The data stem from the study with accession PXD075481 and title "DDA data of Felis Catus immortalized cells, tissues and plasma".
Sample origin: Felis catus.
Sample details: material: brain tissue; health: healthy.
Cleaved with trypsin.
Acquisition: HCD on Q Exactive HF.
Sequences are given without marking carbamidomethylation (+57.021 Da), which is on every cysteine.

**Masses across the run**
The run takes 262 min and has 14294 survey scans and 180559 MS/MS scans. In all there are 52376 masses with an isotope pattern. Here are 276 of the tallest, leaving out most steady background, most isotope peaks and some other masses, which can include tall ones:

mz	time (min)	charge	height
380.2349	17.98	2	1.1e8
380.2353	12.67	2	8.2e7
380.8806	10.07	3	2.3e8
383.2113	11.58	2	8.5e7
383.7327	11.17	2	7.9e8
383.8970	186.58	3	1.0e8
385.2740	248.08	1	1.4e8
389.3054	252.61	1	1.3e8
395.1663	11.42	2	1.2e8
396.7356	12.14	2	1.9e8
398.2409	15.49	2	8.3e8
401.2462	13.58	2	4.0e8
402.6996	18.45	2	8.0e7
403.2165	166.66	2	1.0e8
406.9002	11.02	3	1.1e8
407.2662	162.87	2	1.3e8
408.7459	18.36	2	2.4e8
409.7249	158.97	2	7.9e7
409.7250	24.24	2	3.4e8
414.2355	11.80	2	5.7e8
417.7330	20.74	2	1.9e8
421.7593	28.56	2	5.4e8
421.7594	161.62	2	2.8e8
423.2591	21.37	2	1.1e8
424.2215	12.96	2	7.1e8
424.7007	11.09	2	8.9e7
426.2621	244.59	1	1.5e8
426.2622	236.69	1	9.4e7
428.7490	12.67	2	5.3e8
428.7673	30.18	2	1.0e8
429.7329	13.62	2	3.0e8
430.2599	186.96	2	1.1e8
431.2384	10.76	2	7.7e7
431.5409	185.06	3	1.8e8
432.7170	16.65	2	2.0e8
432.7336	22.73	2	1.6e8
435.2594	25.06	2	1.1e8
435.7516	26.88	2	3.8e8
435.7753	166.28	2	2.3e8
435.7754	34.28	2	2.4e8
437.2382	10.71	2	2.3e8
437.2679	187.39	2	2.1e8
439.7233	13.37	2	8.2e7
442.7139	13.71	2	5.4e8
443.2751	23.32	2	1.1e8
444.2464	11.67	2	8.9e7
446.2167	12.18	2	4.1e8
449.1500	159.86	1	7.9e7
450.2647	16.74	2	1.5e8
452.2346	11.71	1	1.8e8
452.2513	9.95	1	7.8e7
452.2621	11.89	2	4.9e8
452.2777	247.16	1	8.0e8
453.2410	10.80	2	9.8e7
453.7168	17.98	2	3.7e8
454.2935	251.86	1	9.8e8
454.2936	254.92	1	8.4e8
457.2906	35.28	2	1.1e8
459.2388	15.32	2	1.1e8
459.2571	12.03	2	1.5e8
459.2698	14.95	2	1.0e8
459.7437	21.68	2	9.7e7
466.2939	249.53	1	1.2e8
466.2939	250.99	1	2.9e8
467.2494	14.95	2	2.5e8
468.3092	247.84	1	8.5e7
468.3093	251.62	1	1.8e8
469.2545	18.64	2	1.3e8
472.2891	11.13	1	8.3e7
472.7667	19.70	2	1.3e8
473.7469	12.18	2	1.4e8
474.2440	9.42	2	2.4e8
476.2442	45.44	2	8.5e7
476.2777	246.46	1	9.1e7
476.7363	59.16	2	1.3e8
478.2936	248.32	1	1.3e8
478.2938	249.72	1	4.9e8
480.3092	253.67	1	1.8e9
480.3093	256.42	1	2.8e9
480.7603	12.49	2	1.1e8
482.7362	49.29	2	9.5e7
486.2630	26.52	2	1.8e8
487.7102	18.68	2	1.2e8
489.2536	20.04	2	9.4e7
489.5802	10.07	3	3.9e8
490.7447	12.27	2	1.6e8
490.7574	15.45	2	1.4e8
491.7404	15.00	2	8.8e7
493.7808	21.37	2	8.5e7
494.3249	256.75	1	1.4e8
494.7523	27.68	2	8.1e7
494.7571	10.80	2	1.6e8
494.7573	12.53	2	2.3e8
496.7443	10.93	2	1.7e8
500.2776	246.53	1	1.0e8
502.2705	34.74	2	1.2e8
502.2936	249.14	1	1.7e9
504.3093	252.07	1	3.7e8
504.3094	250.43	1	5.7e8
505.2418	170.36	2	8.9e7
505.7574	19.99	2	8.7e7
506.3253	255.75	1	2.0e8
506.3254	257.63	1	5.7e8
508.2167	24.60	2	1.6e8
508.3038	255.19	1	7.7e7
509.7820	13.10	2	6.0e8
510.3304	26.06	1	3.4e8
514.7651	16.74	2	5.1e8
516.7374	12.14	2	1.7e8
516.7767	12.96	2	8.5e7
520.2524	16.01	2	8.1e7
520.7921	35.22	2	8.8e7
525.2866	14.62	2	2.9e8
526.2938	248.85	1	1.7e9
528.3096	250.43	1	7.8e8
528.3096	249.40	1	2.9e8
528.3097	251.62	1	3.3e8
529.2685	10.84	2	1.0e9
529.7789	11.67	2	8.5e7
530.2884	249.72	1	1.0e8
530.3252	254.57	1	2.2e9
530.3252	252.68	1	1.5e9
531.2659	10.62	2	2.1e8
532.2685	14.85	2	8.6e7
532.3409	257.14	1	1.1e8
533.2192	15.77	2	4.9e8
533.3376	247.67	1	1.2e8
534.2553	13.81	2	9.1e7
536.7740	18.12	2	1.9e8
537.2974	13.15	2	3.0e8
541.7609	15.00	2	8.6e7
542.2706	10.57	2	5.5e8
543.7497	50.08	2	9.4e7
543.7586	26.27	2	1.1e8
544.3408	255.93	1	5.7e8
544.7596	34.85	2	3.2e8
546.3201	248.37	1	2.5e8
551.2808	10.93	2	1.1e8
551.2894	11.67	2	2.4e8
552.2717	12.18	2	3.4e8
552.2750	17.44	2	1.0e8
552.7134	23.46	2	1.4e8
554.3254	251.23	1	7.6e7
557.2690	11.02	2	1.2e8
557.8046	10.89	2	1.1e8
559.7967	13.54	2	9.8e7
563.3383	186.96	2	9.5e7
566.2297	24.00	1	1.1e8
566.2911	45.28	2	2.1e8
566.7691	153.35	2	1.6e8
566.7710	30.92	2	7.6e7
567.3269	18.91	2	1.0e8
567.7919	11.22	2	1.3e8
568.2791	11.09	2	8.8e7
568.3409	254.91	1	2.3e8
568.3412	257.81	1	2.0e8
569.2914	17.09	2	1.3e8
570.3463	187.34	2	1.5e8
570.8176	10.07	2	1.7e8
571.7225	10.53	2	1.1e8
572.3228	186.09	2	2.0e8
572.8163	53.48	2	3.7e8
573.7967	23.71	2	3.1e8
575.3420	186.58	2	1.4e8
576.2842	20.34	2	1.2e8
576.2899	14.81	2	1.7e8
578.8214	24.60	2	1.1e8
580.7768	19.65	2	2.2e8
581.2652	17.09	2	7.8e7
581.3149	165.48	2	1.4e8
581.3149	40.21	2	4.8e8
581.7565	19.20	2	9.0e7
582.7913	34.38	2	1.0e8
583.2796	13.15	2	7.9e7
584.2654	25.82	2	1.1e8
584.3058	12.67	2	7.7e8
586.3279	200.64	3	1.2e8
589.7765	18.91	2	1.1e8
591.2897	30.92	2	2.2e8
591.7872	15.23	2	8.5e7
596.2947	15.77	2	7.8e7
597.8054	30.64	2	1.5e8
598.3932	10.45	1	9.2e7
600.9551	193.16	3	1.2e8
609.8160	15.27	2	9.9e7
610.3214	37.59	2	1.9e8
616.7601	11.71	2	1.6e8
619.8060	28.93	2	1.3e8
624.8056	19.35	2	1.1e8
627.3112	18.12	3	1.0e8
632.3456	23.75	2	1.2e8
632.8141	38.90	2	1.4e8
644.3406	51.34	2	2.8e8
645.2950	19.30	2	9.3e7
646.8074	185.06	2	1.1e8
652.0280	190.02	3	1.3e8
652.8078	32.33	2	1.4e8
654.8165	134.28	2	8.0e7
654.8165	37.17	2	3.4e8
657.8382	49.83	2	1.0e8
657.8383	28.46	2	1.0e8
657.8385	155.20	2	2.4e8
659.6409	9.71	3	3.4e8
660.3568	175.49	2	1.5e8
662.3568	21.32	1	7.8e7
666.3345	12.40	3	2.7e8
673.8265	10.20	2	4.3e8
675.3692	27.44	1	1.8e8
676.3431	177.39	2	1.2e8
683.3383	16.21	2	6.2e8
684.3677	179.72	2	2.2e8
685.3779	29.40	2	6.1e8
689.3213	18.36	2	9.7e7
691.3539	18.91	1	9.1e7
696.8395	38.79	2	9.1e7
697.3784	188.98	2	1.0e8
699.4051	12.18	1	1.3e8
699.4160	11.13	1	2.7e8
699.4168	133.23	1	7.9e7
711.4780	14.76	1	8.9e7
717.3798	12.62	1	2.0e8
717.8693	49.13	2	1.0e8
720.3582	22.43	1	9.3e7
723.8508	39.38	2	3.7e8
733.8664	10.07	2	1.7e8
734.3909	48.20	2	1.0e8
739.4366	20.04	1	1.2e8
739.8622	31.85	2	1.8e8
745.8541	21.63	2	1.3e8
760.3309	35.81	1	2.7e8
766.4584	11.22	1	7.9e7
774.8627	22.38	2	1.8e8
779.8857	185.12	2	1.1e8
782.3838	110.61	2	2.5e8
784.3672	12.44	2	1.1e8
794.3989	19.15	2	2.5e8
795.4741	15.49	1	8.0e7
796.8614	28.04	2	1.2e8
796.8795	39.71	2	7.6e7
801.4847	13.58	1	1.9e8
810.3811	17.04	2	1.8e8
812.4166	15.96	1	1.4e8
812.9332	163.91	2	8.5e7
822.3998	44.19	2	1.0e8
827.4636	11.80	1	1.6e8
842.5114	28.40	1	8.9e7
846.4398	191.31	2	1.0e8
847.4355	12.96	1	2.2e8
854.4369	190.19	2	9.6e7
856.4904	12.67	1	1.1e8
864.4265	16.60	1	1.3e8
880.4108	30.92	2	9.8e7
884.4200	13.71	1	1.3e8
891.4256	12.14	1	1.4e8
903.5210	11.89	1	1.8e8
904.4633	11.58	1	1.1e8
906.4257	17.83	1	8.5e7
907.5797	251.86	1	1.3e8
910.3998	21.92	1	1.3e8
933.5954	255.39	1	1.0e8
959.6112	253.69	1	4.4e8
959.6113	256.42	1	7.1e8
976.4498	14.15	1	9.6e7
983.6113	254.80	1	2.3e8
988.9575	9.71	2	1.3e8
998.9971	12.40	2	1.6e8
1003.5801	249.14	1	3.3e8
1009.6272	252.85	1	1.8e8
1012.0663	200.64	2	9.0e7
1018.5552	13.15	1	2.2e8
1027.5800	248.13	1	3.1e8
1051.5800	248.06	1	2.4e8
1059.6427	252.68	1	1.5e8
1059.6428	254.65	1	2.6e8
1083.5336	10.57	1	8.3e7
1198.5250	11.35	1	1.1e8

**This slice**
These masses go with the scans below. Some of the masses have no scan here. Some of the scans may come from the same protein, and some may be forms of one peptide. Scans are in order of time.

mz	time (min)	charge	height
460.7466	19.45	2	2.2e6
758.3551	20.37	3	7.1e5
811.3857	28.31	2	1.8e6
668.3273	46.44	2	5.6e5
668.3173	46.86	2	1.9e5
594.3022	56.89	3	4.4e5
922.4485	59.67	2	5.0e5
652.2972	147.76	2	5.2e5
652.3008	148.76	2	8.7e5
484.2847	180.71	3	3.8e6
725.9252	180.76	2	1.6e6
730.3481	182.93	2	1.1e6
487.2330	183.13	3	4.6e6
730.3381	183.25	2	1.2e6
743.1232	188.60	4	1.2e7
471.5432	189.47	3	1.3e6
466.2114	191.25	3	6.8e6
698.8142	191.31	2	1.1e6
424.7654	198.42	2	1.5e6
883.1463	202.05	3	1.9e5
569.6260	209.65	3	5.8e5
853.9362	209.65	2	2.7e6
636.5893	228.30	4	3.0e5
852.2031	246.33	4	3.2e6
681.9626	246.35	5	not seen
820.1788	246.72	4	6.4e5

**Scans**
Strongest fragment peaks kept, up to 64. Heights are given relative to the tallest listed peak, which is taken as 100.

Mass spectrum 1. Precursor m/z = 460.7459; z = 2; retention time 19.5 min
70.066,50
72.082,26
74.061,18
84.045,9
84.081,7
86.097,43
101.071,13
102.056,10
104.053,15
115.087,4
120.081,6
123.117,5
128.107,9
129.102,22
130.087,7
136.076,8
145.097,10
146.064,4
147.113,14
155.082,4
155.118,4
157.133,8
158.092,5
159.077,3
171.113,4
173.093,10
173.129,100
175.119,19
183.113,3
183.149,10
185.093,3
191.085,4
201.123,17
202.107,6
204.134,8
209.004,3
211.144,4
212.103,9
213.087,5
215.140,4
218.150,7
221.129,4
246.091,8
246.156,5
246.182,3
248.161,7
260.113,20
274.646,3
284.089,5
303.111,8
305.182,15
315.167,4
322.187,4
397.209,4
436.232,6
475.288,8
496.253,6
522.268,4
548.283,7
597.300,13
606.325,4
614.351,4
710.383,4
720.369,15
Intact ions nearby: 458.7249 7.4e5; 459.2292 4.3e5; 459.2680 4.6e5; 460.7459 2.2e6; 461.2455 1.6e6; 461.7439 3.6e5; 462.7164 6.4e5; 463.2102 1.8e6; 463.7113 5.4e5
Assignments: y1 = 147.113, y2 = 204.134, y3 = 305.182, y5 = 475.288, y6 = 606.325, y7 = 720.369, b2 = 201.123, b3 = 315.167, y1-H2O = 129.102, y1-NH3 = 130.087, b2-H2O = 183.113, a1 = 74.061, a2 = 173.129, int(TG) = 159.077, int(GL) = 171.113, int(LT) = 215.140, int(NM) = 246.091, int(NMG) = 303.111, immonium V = 72.082, immonium K-NH3 = 84.081, immonium L/I = 86.097, immonium M = 104.053
Peptide: TVNMGLTGK
Reliability: 99%
From: Acyl-CoA dehydrogenase family member 9 (ACAD9, A0ABI7WV79)
Likely also present: GGPLTGTYR, 2+, precursor 461.24. Ions: y1 = 175.119, b3 = 212.103, y4 = 496.253, y5 = 597.300, y6 = 710.383

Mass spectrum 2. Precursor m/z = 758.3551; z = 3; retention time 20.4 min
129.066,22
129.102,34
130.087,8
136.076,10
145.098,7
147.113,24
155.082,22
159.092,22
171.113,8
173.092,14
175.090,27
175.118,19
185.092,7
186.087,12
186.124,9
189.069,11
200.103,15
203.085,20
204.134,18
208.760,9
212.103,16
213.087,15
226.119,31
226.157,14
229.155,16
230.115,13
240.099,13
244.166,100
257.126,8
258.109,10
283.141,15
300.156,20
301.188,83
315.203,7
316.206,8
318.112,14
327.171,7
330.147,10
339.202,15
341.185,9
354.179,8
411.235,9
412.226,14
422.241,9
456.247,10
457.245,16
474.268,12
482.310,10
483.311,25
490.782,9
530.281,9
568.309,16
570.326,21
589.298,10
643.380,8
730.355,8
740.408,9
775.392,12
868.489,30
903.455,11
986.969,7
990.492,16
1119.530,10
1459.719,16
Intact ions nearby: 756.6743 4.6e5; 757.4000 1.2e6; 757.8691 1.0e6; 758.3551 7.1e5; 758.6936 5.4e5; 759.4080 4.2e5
Assignments: y1 = 175.118, y4 = 474.268, y5 = 589.298, y7 = 775.392, y9 = 903.455, y10 = 990.492, y11 = 1119.530, y14 = 1459.719, y14++ = 730.355, y19++ = 986.969, b2 = 129.066, b3 = 200.103, y4-NH3 = 457.245, b4-H2O = 283.141, b5-H2O = 354.179
Peptide: GAATAGQQEPDKESGASVDEVAR
Reliability: 99%
From: Methionine aminopeptidase 2 (METAP2, A0ABI7ZX71)

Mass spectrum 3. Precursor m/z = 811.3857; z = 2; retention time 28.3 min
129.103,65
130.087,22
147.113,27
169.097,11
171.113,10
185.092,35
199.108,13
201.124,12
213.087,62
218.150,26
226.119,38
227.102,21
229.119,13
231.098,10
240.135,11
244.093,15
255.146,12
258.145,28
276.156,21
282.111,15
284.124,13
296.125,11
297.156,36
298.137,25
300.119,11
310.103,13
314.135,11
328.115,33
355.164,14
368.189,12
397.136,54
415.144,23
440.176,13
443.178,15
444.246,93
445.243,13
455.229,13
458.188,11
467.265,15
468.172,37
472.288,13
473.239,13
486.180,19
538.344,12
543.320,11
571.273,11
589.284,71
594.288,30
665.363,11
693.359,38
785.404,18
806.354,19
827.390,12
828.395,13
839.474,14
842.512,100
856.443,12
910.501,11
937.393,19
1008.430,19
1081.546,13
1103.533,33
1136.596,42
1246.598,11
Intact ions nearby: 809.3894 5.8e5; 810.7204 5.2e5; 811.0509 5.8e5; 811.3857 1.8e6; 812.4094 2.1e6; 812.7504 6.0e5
Assignments: y1 = 147.113, y2 = 218.150, y4 = 444.246, y5 = 543.320, y10 = 910.501, y12 = 1136.596, b2 = 213.087, b3 = 328.115, b4 = 415.144, b5 = 486.180, b10 = 937.393, b11 = 1008.430, y1-H2O = 129.103, y1-NH3 = 130.087, y2-NH3 = 201.124, b3-H2O = 310.103, b4-H2O = 397.136, b5-H2O = 468.172, a2 = 185.092, a3 = 300.119, a5 = 458.188, int(AGP) = 226.119, int(PAA) = 240.135, int(AGPA) = 297.156, int(PEAG) = 355.164
Peptide: DPDSAPEAGPAAVPEAK
Reliability: 99%
From: Adenosine deaminase RNA specific (ADAR, A0ABI7YZ95)

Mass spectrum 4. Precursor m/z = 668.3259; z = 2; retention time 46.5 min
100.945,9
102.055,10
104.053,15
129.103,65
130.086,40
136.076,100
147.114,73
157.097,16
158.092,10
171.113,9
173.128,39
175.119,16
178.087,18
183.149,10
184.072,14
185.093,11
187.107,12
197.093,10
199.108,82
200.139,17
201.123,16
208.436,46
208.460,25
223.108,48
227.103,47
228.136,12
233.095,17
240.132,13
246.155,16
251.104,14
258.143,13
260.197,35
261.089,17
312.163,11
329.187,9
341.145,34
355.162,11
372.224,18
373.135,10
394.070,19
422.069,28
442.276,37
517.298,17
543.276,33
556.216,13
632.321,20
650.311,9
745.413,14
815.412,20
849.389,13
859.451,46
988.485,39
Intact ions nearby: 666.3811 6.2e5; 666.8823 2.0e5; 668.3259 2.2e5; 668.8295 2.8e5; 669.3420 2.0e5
Assignments: y1 = 147.114, y2 = 260.197, y4 = 517.298, y5 = 632.321, y6 = 745.413, y7 = 859.451, y8 = 988.485, y9++ = 543.276, b2 = 251.104, y1-H2O = 129.103, y1-NH3 = 130.086, b2-H2O = 233.095, a2 = 223.108, int(PEN) = 341.145, int(DEQ) = 373.135, immonium E = 102.055, immonium Y = 136.076
Peptide: YSPENLDEQIK
Reliability: 99%
From: Acyl-CoA dehydrogenase family member 9 (ACAD9, A0ABI7WV79)

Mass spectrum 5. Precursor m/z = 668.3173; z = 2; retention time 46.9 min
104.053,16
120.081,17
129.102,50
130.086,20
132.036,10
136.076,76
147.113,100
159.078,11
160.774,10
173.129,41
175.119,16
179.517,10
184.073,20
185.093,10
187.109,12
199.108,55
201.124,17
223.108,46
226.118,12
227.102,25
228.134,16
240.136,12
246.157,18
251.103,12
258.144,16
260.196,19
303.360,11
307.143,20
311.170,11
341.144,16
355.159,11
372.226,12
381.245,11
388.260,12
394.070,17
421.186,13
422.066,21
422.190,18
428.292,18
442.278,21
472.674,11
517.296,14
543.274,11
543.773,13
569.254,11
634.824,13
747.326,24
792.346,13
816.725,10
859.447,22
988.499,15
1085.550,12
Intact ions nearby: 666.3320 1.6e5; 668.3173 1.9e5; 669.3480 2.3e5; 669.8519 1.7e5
The same precursor as scan 4 and at about the same time. Recurring here: that scan's b2, y1, y2, y4, y7, y8 and y9++.
Assignments: y1 = 147.113, y2 = 260.196, y3 = 388.260, y4 = 517.296, y7 = 859.447, y8 = 988.499, y9 = 1085.550, y9++ = 543.274, b2 = 251.103, y1-H2O = 129.102, y1-NH3 = 130.086, a2 = 223.108, int(PEN) = 341.144, int(PENLD) = 569.254, immonium Y = 136.076, y9++ iso1 = 543.773
Peptide: YSPENLDEQIK
Reliability: 90%
From: Acyl-CoA dehydrogenase family member 9 (ACAD9, A0ABI7WV79)

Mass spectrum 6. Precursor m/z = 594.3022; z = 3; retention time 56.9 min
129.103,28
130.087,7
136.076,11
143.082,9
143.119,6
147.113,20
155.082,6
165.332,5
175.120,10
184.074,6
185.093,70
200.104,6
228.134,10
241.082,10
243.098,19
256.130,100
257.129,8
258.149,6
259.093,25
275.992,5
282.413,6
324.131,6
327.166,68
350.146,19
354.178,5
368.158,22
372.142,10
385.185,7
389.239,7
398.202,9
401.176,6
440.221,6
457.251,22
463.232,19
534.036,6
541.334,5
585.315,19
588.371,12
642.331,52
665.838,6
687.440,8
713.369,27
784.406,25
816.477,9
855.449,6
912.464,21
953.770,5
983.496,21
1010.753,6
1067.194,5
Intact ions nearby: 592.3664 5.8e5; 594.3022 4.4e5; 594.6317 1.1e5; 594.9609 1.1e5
Assignments: none
Peptide: none found

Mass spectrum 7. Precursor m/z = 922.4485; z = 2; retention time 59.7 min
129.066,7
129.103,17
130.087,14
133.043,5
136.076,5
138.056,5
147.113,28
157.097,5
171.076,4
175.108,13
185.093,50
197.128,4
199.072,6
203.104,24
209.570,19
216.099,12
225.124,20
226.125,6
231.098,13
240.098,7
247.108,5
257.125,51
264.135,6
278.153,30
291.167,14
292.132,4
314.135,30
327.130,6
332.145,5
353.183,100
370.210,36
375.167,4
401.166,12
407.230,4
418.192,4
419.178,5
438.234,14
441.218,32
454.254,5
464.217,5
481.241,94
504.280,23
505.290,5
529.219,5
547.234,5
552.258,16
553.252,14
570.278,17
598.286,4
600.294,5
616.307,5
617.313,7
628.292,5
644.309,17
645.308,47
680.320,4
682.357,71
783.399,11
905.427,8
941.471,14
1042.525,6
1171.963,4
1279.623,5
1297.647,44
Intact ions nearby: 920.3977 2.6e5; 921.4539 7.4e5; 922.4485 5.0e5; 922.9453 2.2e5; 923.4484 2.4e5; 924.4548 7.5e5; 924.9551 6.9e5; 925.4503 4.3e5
Assignments: y1 = 147.113, y3 = 291.167, y4 = 438.234, y6 = 682.357, y7 = 783.399, y9 = 941.471, y10 = 1042.525, y13 = 1297.647, b2 = 203.104, b3 = 332.145, b4 = 419.178, b5 = 547.234, y1-H2O = 129.103, y1-NH3 = 130.087, y13-H2O = 1279.623, b2-H2O = 185.093, b3-H2O = 314.135, b4-H2O = 401.166, b5-H2O = 529.219, a2 = 175.108, int(FSG) = 292.132
Peptide: TTESQPSATSATPFFSGK
Reliability: 99%
From: Adenosine deaminase RNA specific (ADAR, A0ABI7YZ95)

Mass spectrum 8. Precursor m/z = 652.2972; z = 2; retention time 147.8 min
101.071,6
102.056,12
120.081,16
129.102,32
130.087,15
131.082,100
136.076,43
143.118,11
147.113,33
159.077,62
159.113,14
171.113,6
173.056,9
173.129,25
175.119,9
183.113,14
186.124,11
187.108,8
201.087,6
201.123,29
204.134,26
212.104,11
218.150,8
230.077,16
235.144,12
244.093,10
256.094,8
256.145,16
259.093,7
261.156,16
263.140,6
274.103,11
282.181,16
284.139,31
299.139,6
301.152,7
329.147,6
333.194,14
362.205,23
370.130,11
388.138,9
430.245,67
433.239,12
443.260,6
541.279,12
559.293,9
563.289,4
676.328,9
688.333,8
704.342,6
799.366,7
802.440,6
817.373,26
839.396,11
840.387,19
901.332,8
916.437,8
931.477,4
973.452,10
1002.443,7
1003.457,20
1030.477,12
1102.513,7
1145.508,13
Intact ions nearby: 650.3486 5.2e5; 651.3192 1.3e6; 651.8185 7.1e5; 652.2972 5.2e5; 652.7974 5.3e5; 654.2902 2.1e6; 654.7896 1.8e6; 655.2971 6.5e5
Assignments: y1 = 147.113, y2 = 333.194, y3 = 430.245, y4 = 559.293, y5 = 688.333, y6 = 817.373, y7 = 916.437, y8 = 973.452, y9 = 1030.477, y10 = 1145.508, b2 = 159.077, b3 = 274.103, y1-H2O = 129.102, y1-NH3 = 130.087, y4-H2O = 541.279, y6-H2O = 799.366, b3-H2O = 256.094, b5-H2O = 370.130, a2 = 131.082, int(DG) = 173.056, int(DGG) = 230.077, int(ADG) = 244.093, int(PW-CO) = 256.145, int(EE) = 259.093, int(PW) = 284.139, int(DGGV) = 329.147, int(EEE) = 388.138, immonium E = 102.056
Peptide: SADGGVEEEPWK
Reliability: 99%
From: Amino acid transporter (SLC1A2, Q9BDJ1)
Likely also present: ISVYYNEATGGK, 2+, precursor 651.33. Ions: b2 = 201.123, y2 = 204.134, y3 = 261.156, y4 = 362.205, y5 = 433.239, y7 = 676.328, y8 = 839.396

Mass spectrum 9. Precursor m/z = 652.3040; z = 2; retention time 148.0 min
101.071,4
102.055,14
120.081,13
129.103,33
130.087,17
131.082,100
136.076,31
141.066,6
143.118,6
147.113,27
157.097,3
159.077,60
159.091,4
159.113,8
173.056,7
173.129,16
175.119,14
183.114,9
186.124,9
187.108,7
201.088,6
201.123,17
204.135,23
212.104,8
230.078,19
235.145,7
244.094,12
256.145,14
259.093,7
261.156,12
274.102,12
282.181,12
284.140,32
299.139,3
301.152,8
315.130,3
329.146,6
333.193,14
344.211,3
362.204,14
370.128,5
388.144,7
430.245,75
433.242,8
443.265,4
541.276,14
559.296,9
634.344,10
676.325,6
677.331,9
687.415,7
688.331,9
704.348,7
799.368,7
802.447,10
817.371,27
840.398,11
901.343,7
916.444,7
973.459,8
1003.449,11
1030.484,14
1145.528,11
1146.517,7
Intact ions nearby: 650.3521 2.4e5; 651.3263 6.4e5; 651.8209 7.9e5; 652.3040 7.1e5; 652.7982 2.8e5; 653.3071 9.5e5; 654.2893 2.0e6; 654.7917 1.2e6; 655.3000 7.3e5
The same precursor as scan 8 and at about the same time. Recurring here: that scan's y1, y2, y3, y5, y6, y7, y8 and y9.
Assignments: y1 = 147.113, y2 = 333.193, y3 = 430.245, y5 = 688.331, y6 = 817.371, y7 = 916.444, y8 = 973.459, y9 = 1030.484, b2 = 159.077, b3 = 274.102, b5 = 388.144, y1-H2O = 129.103, y1-NH3 = 130.087, y4-H2O = 541.276, y6-H2O = 799.368, b2-H2O = 141.066, a2 = 131.082, int(GV) = 157.097, int(DG) = 173.056, int(DGG) = 230.078, int(ADG) = 244.094, int(PW-CO) = 256.145, int(EE) = 259.093, int(PW) = 284.140, int(DGGV) = 329.146, immonium E = 102.055, immonium W = 159.091
Peptide: SADGGVEEEPWK
Reliability: 90%
From: Amino acid transporter (SLC1A2, Q9BDJ1)
Likely also present: ISVYYNEATGGK, 2+, precursor 651.33. Ions: b2 = 201.123, y2 = 204.135, y3 = 261.156, y4 = 362.204, y5 = 433.242, y7 = 676.325

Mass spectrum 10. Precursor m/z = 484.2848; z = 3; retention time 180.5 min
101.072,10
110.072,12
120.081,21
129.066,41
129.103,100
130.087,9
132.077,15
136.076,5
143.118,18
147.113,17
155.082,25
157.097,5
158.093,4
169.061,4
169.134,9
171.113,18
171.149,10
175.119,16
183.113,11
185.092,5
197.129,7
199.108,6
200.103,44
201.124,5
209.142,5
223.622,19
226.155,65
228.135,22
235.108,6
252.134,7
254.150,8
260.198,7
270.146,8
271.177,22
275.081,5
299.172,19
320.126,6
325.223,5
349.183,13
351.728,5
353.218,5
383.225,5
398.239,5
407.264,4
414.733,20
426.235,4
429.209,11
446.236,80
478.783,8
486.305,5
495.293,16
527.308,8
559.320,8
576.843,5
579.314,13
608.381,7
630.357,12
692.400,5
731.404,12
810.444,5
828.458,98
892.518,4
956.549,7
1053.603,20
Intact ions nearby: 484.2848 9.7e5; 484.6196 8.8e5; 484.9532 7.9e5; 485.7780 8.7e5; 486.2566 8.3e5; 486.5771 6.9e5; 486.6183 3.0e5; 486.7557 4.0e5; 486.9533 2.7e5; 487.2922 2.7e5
Assignments: y1 = 175.119, y3 = 349.183, y4 = 446.236, y4++ = 223.622, y5 = 559.320, y6 = 630.357, y7 = 731.404, y8 = 828.458, y8++ = 414.733, y9 = 956.549, y9++ = 478.783, y10 = 1053.603, y10++ = 527.308, y11++ = 576.843, b2 = 129.066, b3 = 200.103, b4 = 299.172, b5 = 398.239, b6 = 495.293, b10 = 892.518, y1-NH3 = 158.093, y4-NH3 = 429.209, y8-H2O = 810.444, a2 = 101.072, a4 = 271.177, int(AV-CO) = 143.118, int(PS-CO) = 157.097, int(VP-CO) = 169.134, int(AV) = 171.113, int(PS) = 185.092, int(VP) = 197.129, int(PT) = 199.108, int(PK) = 226.155, int(GAV) = 228.135, int(PTA-H2O) = 252.134, int(PTA) = 270.146, int(VPK) = 325.223, int(PKPTAL) = 608.381
Peptide: AGAVVPKPTALPSSR
Reliability: 99%
From: NADH dehydrogenase [ubiquinone] iron-sulfur protein 7, mitochondrial (NDUFS7, A0ABI8A0B3)

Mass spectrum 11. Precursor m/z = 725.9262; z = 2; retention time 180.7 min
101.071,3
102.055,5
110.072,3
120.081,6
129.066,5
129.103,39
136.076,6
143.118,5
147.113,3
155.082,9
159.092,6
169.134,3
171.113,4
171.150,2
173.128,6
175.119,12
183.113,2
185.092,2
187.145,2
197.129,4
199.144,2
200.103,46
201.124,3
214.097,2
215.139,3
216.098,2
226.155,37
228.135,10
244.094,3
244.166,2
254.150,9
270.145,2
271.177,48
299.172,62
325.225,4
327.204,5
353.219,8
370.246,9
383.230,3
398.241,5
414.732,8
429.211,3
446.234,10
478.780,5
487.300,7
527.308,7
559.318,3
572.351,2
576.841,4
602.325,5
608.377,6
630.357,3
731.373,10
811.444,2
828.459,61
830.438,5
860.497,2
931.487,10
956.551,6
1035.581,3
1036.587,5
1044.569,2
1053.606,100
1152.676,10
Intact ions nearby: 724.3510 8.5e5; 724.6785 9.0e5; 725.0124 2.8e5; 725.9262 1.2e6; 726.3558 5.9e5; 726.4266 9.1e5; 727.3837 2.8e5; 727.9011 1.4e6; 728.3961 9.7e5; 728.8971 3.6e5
Same neutral mass as scan 10, at another charge and at about the same time. Shared peaks include that scan's y6, y8, y8++, y9, y9++, y10, y10++ and y11++.
Assignments: y1 = 175.119, y4 = 446.234, y5 = 559.318, y6 = 630.357, y8 = 828.459, y8++ = 414.732, y9 = 956.551, y9++ = 478.780, y10 = 1053.606, y10++ = 527.308, y11 = 1152.676, y11++ = 576.841, b2 = 129.066, b3 = 200.103, b4 = 299.172, b5 = 398.241, y4-NH3 = 429.211, y10-NH3 = 1036.587, a2 = 101.071, a4 = 271.177, a5 = 370.246, int(AV-CO) = 143.118, int(VP-CO) = 169.134, int(AV) = 171.113, int(VV-CO) = 171.150, int(PS) = 185.092, int(VP) = 197.129, int(VV) = 199.144, int(PK) = 226.155, int(GAV) = 228.135, int(PTA) = 270.145, int(VPK) = 325.225, int(KPT) = 327.204, int(PTAL) = 383.230, int(PKPTAL) = 608.377
Peptide: AGAVVPKPTALPSSR
Reliability: 99%
From: NADH dehydrogenase [ubiquinone] iron-sulfur protein 7, mitochondrial (NDUFS7, A0ABI8A0B3)

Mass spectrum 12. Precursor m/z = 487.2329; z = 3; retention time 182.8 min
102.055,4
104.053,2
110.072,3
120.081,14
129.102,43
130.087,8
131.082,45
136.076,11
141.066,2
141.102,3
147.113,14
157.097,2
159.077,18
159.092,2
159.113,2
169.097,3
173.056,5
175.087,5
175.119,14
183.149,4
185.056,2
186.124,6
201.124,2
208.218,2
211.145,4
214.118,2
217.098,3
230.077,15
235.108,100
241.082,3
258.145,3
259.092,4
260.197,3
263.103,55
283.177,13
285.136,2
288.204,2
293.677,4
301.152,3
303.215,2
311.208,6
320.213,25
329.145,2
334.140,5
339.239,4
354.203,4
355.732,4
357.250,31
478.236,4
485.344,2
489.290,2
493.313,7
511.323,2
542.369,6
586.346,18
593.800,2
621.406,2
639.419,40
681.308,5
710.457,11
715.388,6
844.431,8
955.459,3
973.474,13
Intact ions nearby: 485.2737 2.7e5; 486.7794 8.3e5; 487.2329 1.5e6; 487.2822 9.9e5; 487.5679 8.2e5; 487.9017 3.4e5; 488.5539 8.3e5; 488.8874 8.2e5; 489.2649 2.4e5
Against scan 9, the neutral mass is about 156.08 Da heavier. Recurring here: that scan's b2. Shifted by that mass: scan 9's y5 to 844.431 (y6 here), y6 to 973.474 (y7 here).
Assignments: y1 = 175.119, y2 = 303.215, y3 = 489.290, y4 = 586.346, y4++ = 293.677, y5 = 715.388, y6 = 844.431, y7 = 973.474, y10++ = 593.800, b2 = 159.077, y7-H2O = 955.459, y7-H2O++ = 478.236, b2-H2O = 141.066, a2 = 131.082, int(GGV) = 214.118, int(DGG) = 230.077, int(DGGV) = 329.145, immonium E = 102.055, immonium W = 159.092
Peptide: SADGGVEEEPWKR
Reliability: 99%
From: Amino acid transporter (SLC1A2, Q9BDJ1)
Likely also present: DFAPGKPLK, 2+, precursor 486.78. Ions: y1 = 147.113, y2 = 260.197, b2 = 263.103, b3 = 334.140, y3 = 357.250, y4 = 485.344, y5 = 542.369, y6 = 639.419, y7 = 710.457

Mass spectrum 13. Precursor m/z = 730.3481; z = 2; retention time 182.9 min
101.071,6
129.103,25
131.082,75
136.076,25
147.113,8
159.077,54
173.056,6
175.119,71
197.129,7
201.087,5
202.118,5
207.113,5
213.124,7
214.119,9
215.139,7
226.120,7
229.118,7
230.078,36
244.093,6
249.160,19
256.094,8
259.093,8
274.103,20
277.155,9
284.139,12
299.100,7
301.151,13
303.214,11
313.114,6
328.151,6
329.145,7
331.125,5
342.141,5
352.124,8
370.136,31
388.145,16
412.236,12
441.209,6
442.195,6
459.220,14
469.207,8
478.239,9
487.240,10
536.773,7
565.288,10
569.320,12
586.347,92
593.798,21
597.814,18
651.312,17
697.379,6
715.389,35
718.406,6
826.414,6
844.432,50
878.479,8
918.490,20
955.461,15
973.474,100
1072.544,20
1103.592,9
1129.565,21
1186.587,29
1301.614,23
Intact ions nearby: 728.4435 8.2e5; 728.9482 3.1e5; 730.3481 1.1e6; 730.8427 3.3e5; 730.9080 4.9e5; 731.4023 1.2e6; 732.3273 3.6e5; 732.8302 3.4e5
The same neutral mass as scan 12, in a different charge state and at about the same time. The peaks in common include scan 12's b2, y1, y2, y4, y5, y6, y7 and y10++.
Assignments: y1 = 175.119, y2 = 303.214, y4 = 586.347, y5 = 715.389, y6 = 844.432, y7 = 973.474, y7++ = 487.240, y8 = 1072.544, y8++ = 536.773, y9 = 1129.565, y9++ = 565.288, y10 = 1186.587, y10++ = 593.798, y11 = 1301.614, y11++ = 651.312, b2 = 159.077, b3 = 274.103, b4 = 331.125, b5 = 388.145, y4-NH3 = 569.320, y5-H2O = 697.379, y6-H2O = 826.414, y7-H2O = 955.461, y7-H2O++ = 478.239, b3-H2O = 256.094, b4-H2O = 313.114, b5-H2O = 370.136, b6-H2O = 469.207, a2 = 131.082, int(DG) = 173.056, int(GGV) = 214.119, int(VE) = 229.118, int(DGG) = 230.078, int(ADG) = 244.093, int(EE) = 259.093, int(PW) = 284.139, int(DGGV) = 329.145, int(PWK) = 412.236
Peptide: SADGGVEEEPWKR
Reliability: 99%
From: Amino acid transporter (SLC1A2, Q9BDJ1)

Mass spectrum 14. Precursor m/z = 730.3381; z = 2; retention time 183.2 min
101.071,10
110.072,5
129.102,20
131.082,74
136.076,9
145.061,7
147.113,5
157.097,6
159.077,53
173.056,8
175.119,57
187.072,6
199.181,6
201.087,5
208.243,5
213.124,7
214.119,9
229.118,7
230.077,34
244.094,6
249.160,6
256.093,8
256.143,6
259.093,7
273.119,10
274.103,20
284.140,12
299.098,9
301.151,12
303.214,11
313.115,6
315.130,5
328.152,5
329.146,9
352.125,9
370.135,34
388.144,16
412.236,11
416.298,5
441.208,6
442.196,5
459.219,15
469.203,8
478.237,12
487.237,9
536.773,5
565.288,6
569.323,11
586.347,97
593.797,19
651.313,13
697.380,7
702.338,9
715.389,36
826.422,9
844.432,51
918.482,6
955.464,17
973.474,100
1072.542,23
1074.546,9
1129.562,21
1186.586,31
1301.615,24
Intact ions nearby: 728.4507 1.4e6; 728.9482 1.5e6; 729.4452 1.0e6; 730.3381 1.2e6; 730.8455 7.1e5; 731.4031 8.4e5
The same neutral mass as scan 12, in a different charge state and at about the same time. Recurring here: scan 12's b2, y1, y2, y4, y5, y6, y7 and y10++.
Assignments: y1 = 175.119, y2 = 303.214, y4 = 586.347, y5 = 715.389, y6 = 844.432, y7 = 973.474, y7++ = 487.237, y8 = 1072.542, y8++ = 536.773, y9 = 1129.562, y9++ = 565.288, y10 = 1186.586, y10++ = 593.797, y11 = 1301.615, y11++ = 651.313, b2 = 159.077, b3 = 274.103, b5 = 388.144, y4-NH3 = 569.323, y5-H2O = 697.380, y6-H2O = 826.422, y7-H2O = 955.464, y7-H2O++ = 478.237, b3-H2O = 256.093, b4-H2O = 313.115, b5-H2O = 370.135, b6-H2O = 469.203, a2 = 131.082, int(GV-CO) = 129.102, int(DG-CO) = 145.061, int(GV) = 157.097, int(DG) = 173.056, int(AD) = 187.072, int(GGV) = 214.119, int(VE) = 229.118, int(DGG) = 230.077, int(ADG) = 244.094, int(PW-CO) = 256.143, int(EE) = 259.093, int(PW) = 284.140, int(DGGV) = 329.146, int(PWK) = 412.236
Peptide: SADGGVEEEPWKR
Reliability: 99%
From: Amino acid transporter (SLC1A2, Q9BDJ1)

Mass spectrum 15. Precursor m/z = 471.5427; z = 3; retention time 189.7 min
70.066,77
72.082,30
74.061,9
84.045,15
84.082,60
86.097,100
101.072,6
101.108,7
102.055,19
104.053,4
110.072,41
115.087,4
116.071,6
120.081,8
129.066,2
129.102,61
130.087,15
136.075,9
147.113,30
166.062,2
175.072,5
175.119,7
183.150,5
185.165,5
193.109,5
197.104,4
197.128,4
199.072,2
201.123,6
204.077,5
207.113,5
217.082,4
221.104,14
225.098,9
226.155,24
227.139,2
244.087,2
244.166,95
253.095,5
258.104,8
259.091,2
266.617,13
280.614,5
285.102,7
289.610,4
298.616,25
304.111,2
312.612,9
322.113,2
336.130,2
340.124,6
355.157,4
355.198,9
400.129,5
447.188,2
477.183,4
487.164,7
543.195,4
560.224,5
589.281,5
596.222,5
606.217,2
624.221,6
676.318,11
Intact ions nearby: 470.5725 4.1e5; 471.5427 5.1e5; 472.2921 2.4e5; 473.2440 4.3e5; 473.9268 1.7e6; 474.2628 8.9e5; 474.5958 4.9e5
Assignments: y1 = 147.113, y1++ = 74.061, y2 = 244.166, y5 = 589.281, y6 = 676.318, b2 = 285.102, b3 = 400.129, b4 = 487.164, b4++ = 244.087, b5 = 624.221, b5++ = 312.612, y1-H2O = 129.102, y1-NH3 = 130.087, y2-H2O = 226.155, y2-NH3 = 227.139, y3-H2O = 355.198, b2-CH4SO = 221.104, b3-CH4SO = 336.130, b5-CH4SO = 560.224, b5-H2O = 606.217, b8-H2O++ = 447.188, a5 = 596.222, int(SS) = 175.072, int(SH-CO) = 197.104, int(SE-H2O) = 199.072, int(LS) = 201.123, int(SE) = 217.082, int(SH) = 225.098, int(HD) = 253.095, int(EE) = 259.091, int(HDS-H2O) = 322.113, int(HDS) = 340.124, int(HDSH) = 477.183, immonium P = 70.066, immonium E-H2O = 84.045, immonium K-NH3 = 84.082, immonium L/I = 86.097, immonium K = 101.108, immonium E = 102.055, immonium M = 104.053, immonium H = 110.072
Peptide: M[Oxidation]HDSHLSSEEPK
Reliability: 98%
From: Amino acid transporter (SLC1A2, Q9BDJ1)

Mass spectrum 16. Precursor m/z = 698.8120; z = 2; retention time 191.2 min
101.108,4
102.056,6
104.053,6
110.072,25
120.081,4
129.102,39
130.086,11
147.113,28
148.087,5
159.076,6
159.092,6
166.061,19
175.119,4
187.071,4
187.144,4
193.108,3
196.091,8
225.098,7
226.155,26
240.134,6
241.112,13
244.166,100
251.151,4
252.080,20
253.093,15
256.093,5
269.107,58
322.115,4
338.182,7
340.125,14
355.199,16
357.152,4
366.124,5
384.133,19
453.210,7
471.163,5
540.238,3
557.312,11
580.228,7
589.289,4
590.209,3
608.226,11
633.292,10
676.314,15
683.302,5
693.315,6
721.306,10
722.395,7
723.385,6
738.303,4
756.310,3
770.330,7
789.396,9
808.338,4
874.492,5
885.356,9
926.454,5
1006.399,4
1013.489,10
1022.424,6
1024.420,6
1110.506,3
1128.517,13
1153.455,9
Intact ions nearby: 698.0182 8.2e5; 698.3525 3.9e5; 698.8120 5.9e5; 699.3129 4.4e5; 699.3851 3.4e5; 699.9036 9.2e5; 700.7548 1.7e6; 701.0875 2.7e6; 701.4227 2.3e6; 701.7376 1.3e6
Compared with scan 15, the neutral mass is about 16.00 Da lighter. Shared peaks include scan 15's y1, y2, y5 and y6. Shifted by that mass: that scan's b2 to 269.107, b3 to 384.133, b4 to 471.163, b5 to 608.226.
Assignments: y1 = 147.113, y2 = 244.166, y5 = 589.289, y6 = 676.314, y7 = 789.396, y8 = 926.454, y9 = 1013.489, y10 = 1128.517, y11++ = 633.292, b2 = 269.107, b3 = 384.133, b4 = 471.163, b5 = 608.226, b6 = 721.306, b7 = 808.338, b9 = 1024.420, b10 = 1153.455, y1-H2O = 129.102, y1-NH3 = 130.086, y2-H2O = 226.155, y3-H2O = 355.199, y10-H2O = 1110.506, b3-H2O = 366.124, b5-H2O = 590.209, b9-H2O = 1006.399, a2 = 241.112, a5 = 580.228, a6 = 693.315, int(SH) = 225.098, int(HL) = 251.151, int(HD) = 253.093, int(HDS-H2O) = 322.115, int(SHL) = 338.182, int(HDS) = 340.125, int(DSHL) = 453.210, immonium K = 101.108, immonium E = 102.056, immonium M = 104.053, immonium H = 110.072
Peptide: MHDSHLSSEEPK
Reliability: 99%
From: Amino acid transporter (SLC1A2, Q9BDJ1)

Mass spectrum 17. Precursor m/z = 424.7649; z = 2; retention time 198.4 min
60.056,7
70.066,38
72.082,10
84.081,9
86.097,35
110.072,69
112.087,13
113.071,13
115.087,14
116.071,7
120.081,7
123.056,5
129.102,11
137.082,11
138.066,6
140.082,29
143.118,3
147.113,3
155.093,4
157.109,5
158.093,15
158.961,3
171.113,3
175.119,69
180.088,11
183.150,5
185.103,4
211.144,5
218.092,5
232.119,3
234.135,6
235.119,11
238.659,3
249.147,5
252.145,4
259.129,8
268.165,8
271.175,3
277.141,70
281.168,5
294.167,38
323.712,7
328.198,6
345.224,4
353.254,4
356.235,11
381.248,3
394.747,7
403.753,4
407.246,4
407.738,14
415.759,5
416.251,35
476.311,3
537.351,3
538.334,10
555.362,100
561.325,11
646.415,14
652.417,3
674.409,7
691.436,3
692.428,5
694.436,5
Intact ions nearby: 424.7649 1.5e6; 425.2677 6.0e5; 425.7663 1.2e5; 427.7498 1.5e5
Assignments: y1 = 175.119, y3 = 345.224, y5 = 555.362, y6++ = 356.235, b2 = 294.167, b5 = 561.325, b5++ = 281.168, b6 = 674.409, y1-H2O = 157.109, y1-NH3 = 158.093, y2-NH3 = 271.175, y3-NH3 = 328.198, y5-NH3 = 538.334, y6-NH3 = 694.436, b2-NH3 = 277.141, a6 = 646.415, precursor-H2O++ = 415.759, precursor-NH3++ = 416.251, int(LG-CO) = 143.118, int(LG) = 171.113, int(PL-CO) = 183.150, int(PL) = 211.144, int(PLG) = 268.165, int(PLGL) = 381.248, immonium P = 70.066, immonium L/I = 86.097, immonium H = 110.072, immonium R-NH3 = 112.087
Peptide: HRPLGLR
Reliability: 99%
From: Amino acid transporter (SLC1A2, Q9BDJ1)

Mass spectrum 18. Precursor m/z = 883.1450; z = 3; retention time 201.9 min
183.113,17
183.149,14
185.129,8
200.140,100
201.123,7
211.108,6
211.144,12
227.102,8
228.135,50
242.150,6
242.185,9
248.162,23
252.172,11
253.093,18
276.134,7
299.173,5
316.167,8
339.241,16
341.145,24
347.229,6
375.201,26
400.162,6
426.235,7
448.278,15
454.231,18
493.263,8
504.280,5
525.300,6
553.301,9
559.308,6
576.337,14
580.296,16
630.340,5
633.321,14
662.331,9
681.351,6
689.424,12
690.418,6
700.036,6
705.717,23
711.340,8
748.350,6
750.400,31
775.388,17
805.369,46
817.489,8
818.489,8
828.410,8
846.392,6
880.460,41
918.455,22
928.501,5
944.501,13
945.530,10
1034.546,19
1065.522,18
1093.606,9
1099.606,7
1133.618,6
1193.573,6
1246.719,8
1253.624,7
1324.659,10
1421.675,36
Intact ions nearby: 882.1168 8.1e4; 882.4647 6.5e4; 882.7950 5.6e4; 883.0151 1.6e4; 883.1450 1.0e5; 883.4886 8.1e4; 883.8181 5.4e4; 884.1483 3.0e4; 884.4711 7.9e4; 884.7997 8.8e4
Assignments: y2 = 248.162, y3 = 347.229, y4 = 448.278, y5 = 576.337, y6 = 689.424, y7 = 817.489, y8 = 945.530, y11++ = 662.331, y5-NH3 = 559.308, y8-NH3 = 928.501, y15-H2O++ = 880.460, y7 iso1 = 818.489
Peptide: IRNLFPENLVQACFQQIQTVTK
Reliability: 90%
From: Amino acid transporter (SLC1A2, Q9BDJ1)

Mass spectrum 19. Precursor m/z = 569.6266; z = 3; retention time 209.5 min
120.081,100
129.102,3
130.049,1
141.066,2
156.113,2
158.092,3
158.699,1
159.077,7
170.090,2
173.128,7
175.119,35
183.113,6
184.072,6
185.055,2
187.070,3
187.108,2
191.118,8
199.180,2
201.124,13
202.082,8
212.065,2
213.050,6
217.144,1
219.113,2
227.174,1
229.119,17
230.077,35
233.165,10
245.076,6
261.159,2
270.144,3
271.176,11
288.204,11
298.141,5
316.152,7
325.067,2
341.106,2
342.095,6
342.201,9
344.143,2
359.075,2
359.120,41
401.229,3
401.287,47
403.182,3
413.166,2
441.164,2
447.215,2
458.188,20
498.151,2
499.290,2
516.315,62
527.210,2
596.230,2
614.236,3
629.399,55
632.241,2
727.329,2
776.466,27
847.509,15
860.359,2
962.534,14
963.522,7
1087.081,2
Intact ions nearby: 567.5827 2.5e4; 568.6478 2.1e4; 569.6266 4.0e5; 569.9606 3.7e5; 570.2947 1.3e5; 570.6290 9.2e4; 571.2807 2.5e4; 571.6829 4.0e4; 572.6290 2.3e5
Assignments: y1 = 175.119, y2 = 288.204, y3 = 401.287, y4 = 516.315, y5 = 629.399, y6 = 776.466, y7 = 847.509, y8 = 962.534, b2 = 230.077, b3 = 359.120, b4 = 458.188, b8 = 860.359, y1-NH3 = 158.092, y2-NH3 = 271.176, y4-NH3 = 499.290, b2-H2O = 212.065, b2-NH3 = 213.050, b3-H2O = 341.106, b3-NH3 = 342.095, b4-NH3 = 441.164, b5-H2O = 527.210, b6-H2O = 614.236, b7-H2O = 727.329, a2 = 202.082, int(DA-CO) = 159.077, int(SL-CO) = 173.128, int(SL-H2O) = 183.113, int(DA) = 187.070, int(VS) = 187.108, int(AF-CO) = 191.118, int(LI-CO) = 199.180, int(SL) = 201.124, int(AF) = 219.113, int(LI) = 227.174, int(EV) = 229.119, int(FL-CO) = 233.165, int(DE) = 245.076, int(FL) = 261.159, int(EVS-H2O) = 298.141, int(EVS) = 316.152, int(LDL) = 342.201, int(DEV) = 344.143, int(EVSS) = 403.182, immonium F = 120.081
Peptide: NDEVSSLDAFLDLIR
Reliability: 99%
From: Amino acid transporter (SLC1A2, Q9BDJ1)

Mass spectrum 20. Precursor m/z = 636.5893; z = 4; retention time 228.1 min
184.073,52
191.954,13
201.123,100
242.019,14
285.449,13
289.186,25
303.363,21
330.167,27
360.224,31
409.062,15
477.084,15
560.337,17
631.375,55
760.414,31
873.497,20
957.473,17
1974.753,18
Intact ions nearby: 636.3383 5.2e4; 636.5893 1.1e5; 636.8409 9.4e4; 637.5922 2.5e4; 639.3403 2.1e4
Assignments: y3 = 289.186, y4 = 360.224, y6 = 560.337, y7 = 631.375, y8 = 760.414, y9 = 873.497, b2 = 201.123, b3 = 330.167
Peptide: SLEADLEDLKDQIAQLEASLAAAK via the M+1 peak
Reliability: 85%
From: Lamin B1 (LMNB1, A0ABI7YM16)

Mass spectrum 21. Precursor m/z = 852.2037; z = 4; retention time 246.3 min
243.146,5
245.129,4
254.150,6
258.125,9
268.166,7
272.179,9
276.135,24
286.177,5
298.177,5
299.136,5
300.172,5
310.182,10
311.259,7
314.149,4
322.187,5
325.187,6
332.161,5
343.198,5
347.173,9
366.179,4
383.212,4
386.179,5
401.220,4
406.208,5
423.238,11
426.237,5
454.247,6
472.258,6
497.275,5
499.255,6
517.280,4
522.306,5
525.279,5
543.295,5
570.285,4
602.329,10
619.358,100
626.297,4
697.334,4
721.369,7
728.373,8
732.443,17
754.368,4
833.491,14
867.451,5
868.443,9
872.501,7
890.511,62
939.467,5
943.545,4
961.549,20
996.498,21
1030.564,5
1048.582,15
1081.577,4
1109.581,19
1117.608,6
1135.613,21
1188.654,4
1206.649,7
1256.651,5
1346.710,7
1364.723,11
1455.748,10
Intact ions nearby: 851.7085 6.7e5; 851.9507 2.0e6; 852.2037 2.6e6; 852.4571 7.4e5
Assignments: y2 = 322.187, y3 = 423.238, y4 = 522.306, y5 = 619.358, y5++ = 310.182, y6 = 732.443, y7 = 833.491, y8 = 890.511, y9 = 961.549, y10 = 1048.582, y11 = 1135.613, y12 = 1206.649, y14 = 1364.723, b2 = 243.146, b6 = 721.369, b7 = 868.443, b8 = 939.467, b9 = 996.498, b10 = 1109.581, b11 = 1256.651, b13 = 1455.748, b13++ = 728.373, y3-NH3 = 406.208, y5-NH3 = 602.329, y8-H2O = 872.501, y9-H2O = 943.545, y10-H2O = 1030.564, y11-H2O = 1117.608, y14-H2O = 1346.710, int(PF) = 245.129, int(AW) = 258.125, int(ITA-H2O) = 268.166, int(WI-CO) = 272.179, int(FQ) = 276.135, int(ITA) = 286.177, int(PVT) = 298.177, int(WI) = 300.172, int(PFS-H2O) = 314.149, int(PFS) = 332.161, int(TALG) = 343.198, int(FQA) = 347.173, int(FFA) = 366.179, int(WIT-H2O) = 383.212, int(WIT) = 401.220, int(AWIT) = 472.258, int(PFSFF) = 626.297, int(PFSFFA) = 697.334
Peptide: KNPFSFFAGIFQAWITALGTASSAGTLPVTFR via the M+2 peak
Reliability: 99%
From: Amino acid transporter (SLC1A2, Q9BDJ1)

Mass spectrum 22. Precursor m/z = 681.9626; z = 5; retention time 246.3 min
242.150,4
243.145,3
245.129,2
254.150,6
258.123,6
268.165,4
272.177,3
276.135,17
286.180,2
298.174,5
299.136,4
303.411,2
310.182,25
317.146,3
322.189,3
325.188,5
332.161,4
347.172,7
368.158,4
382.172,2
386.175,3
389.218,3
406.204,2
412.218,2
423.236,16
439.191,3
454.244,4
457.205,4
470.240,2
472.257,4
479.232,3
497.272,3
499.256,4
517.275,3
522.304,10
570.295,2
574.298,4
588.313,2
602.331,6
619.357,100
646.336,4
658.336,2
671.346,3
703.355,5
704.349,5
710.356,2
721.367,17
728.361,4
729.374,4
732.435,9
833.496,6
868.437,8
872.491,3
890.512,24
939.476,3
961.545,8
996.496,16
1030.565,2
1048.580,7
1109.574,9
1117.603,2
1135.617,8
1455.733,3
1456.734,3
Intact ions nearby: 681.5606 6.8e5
Assignments: y2 = 322.189, y3 = 423.236, y4 = 522.304, y5 = 619.357, y5++ = 310.182, y6 = 732.435, y7 = 833.496, y8 = 890.512, y9 = 961.545, y10 = 1048.580, y11 = 1135.617, b2 = 243.145, b5 = 574.298, b6 = 721.367, b7 = 868.437, b8 = 939.476, b8++ = 470.240, b9 = 996.496, b10 = 1109.574, b13 = 1455.733, y3-NH3 = 406.204, y5-NH3 = 602.331, y8-H2O = 872.491, y10-H2O = 1030.565, y11-H2O = 1117.603, b6-H2O = 703.355, b6-NH3 = 704.349, int(AGI) = 242.150, int(PF) = 245.129, int(AW) = 258.123, int(FQ) = 276.135, int(PVT) = 298.174, int(GTAS) = 317.146, int(PFS) = 332.161, int(FQA) = 347.172, int(IFQ) = 389.218, int(AWIT) = 472.257, int(PFSF) = 479.232, b13 iso1 = 1456.734
Peptide: KNPFSFFAGIFQAWITALGTASSAGTLPVTFR via the M+2 peak
Reliability: 75%
Competing matches: KNPFSFFAGIFQ[Deamidated]AWITALGTASSAGTLPVTFR via the M+1 peak - 20%
From: Amino acid transporter (SLC1A2, Q9BDJ1)

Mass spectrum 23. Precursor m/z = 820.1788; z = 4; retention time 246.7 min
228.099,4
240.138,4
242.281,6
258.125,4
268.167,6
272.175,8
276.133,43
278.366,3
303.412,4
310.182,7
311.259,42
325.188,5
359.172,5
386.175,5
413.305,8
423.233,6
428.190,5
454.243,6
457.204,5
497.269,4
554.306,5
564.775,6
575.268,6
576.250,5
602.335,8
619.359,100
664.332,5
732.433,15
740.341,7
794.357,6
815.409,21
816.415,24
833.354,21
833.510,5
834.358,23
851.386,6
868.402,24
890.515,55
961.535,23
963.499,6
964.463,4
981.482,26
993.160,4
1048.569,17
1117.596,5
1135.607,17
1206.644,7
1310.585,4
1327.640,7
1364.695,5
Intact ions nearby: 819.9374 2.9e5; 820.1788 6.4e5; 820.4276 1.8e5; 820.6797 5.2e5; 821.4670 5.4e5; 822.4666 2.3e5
Assignments: y3 = 423.233, y5 = 619.359, y5++ = 310.182, y6 = 732.433, y8 = 890.515, y9 = 961.535, y10 = 1048.569, y11 = 1135.607, y12 = 1206.644, y14 = 1364.695, b3 = 359.172, b6 = 740.341, b8 = 868.402, b9 = 981.482, b12 = 1327.640, y5-NH3 = 602.335, y11-H2O = 1117.596, b4-H2O = 428.190, b5-H2O = 575.268, b5-NH3 = 576.250, b7-NH3 = 794.357, b8-NH3 = 851.386, b9-NH3 = 964.463, precursor-NH3++++ = 815.409, int(AW) = 258.125, int(FQ) = 276.133
Peptide: NPFSFFAGIFQAWITALGTASSAGTLPVTFR via the M+2 peak
Reliability: 90%
From: Amino acid transporter (SLC1A2, Q9BDJ1)

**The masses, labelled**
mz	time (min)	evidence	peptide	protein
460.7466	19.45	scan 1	TVNMGLTGK	ACAD9
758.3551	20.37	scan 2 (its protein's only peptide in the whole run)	GAATAGQQEPDKESGASVDEVAR	METAP2 (rests on one peptide)
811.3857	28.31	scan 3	DPDSAPEAGPAAVPEAK	ADAR
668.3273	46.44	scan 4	YSPENLDEQIK	ACAD9
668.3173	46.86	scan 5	YSPENLDEQIK	ACAD9
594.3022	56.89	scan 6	unassigned	-
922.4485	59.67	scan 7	TTESQPSATSATPFFSGK	ADAR
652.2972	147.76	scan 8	SADGGVEEEPWK	SLC1A2
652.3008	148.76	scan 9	SADGGVEEEPWK	SLC1A2
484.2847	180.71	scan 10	AGAVVPKPTALPSSR	NDUFS7
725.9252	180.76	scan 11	AGAVVPKPTALPSSR	NDUFS7
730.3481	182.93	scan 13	SADGGVEEEPWKR	SLC1A2
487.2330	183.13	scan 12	SADGGVEEEPWKR	SLC1A2
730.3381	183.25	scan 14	SADGGVEEEPWKR	SLC1A2
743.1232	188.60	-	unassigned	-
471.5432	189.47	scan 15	M[Oxidation]HDSHLSSEEPK	SLC1A2
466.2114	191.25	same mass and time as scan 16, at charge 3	MHDSHLSSEEPK	SLC1A2
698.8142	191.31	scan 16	MHDSHLSSEEPK	SLC1A2
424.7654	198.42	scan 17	HRPLGLR	SLC1A2
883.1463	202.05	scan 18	IRNLFPENLVQACFQQIQTVTK	SLC1A2
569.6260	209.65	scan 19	NDEVSSLDAFLDLIR	SLC1A2
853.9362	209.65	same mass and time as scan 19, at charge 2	NDEVSSLDAFLDLIR	SLC1A2
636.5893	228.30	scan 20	SLEADLEDLKDQIAQLEASLAAAK via the M+1 peak	LMNB1
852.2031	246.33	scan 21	KNPFSFFAGIFQAWITALGTASSAGTLPVTFR via the M+2 peak	SLC1A2
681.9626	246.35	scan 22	KNPFSFFAGIFQAWITALGTASSAGTLPVTFR via the M+2 peak (uncertain)	SLC1A2
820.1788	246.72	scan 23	NPFSFFAGIFQAWITALGTASSAGTLPVTFR via the M+2 peak	SLC1A2

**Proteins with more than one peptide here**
- Scans 1, 4 and 5: 2 peptides of Acyl-CoA dehydrogenase family member 9 (ACAD9, A0ABI7WV79). These scans cover residues 478-486 and 589-599 of its 621 residues.
- Scans 3 and 7: 2 peptides of Adenosine deaminase RNA specific (ADAR, A0ABI7YZ95). These scans cover residues 316-332 and 505-522 of its 1184 residues.
- Scans 8, 9, 12, 13, 14, 15, 16, 17, 18, 19, 21, 22 and 23: 8 peptides of Amino acid transporter (SLC1A2, Q9BDJ1). These scans cover residues 18-36, 159-193, 342-373 and 560-572 of its 574 residues.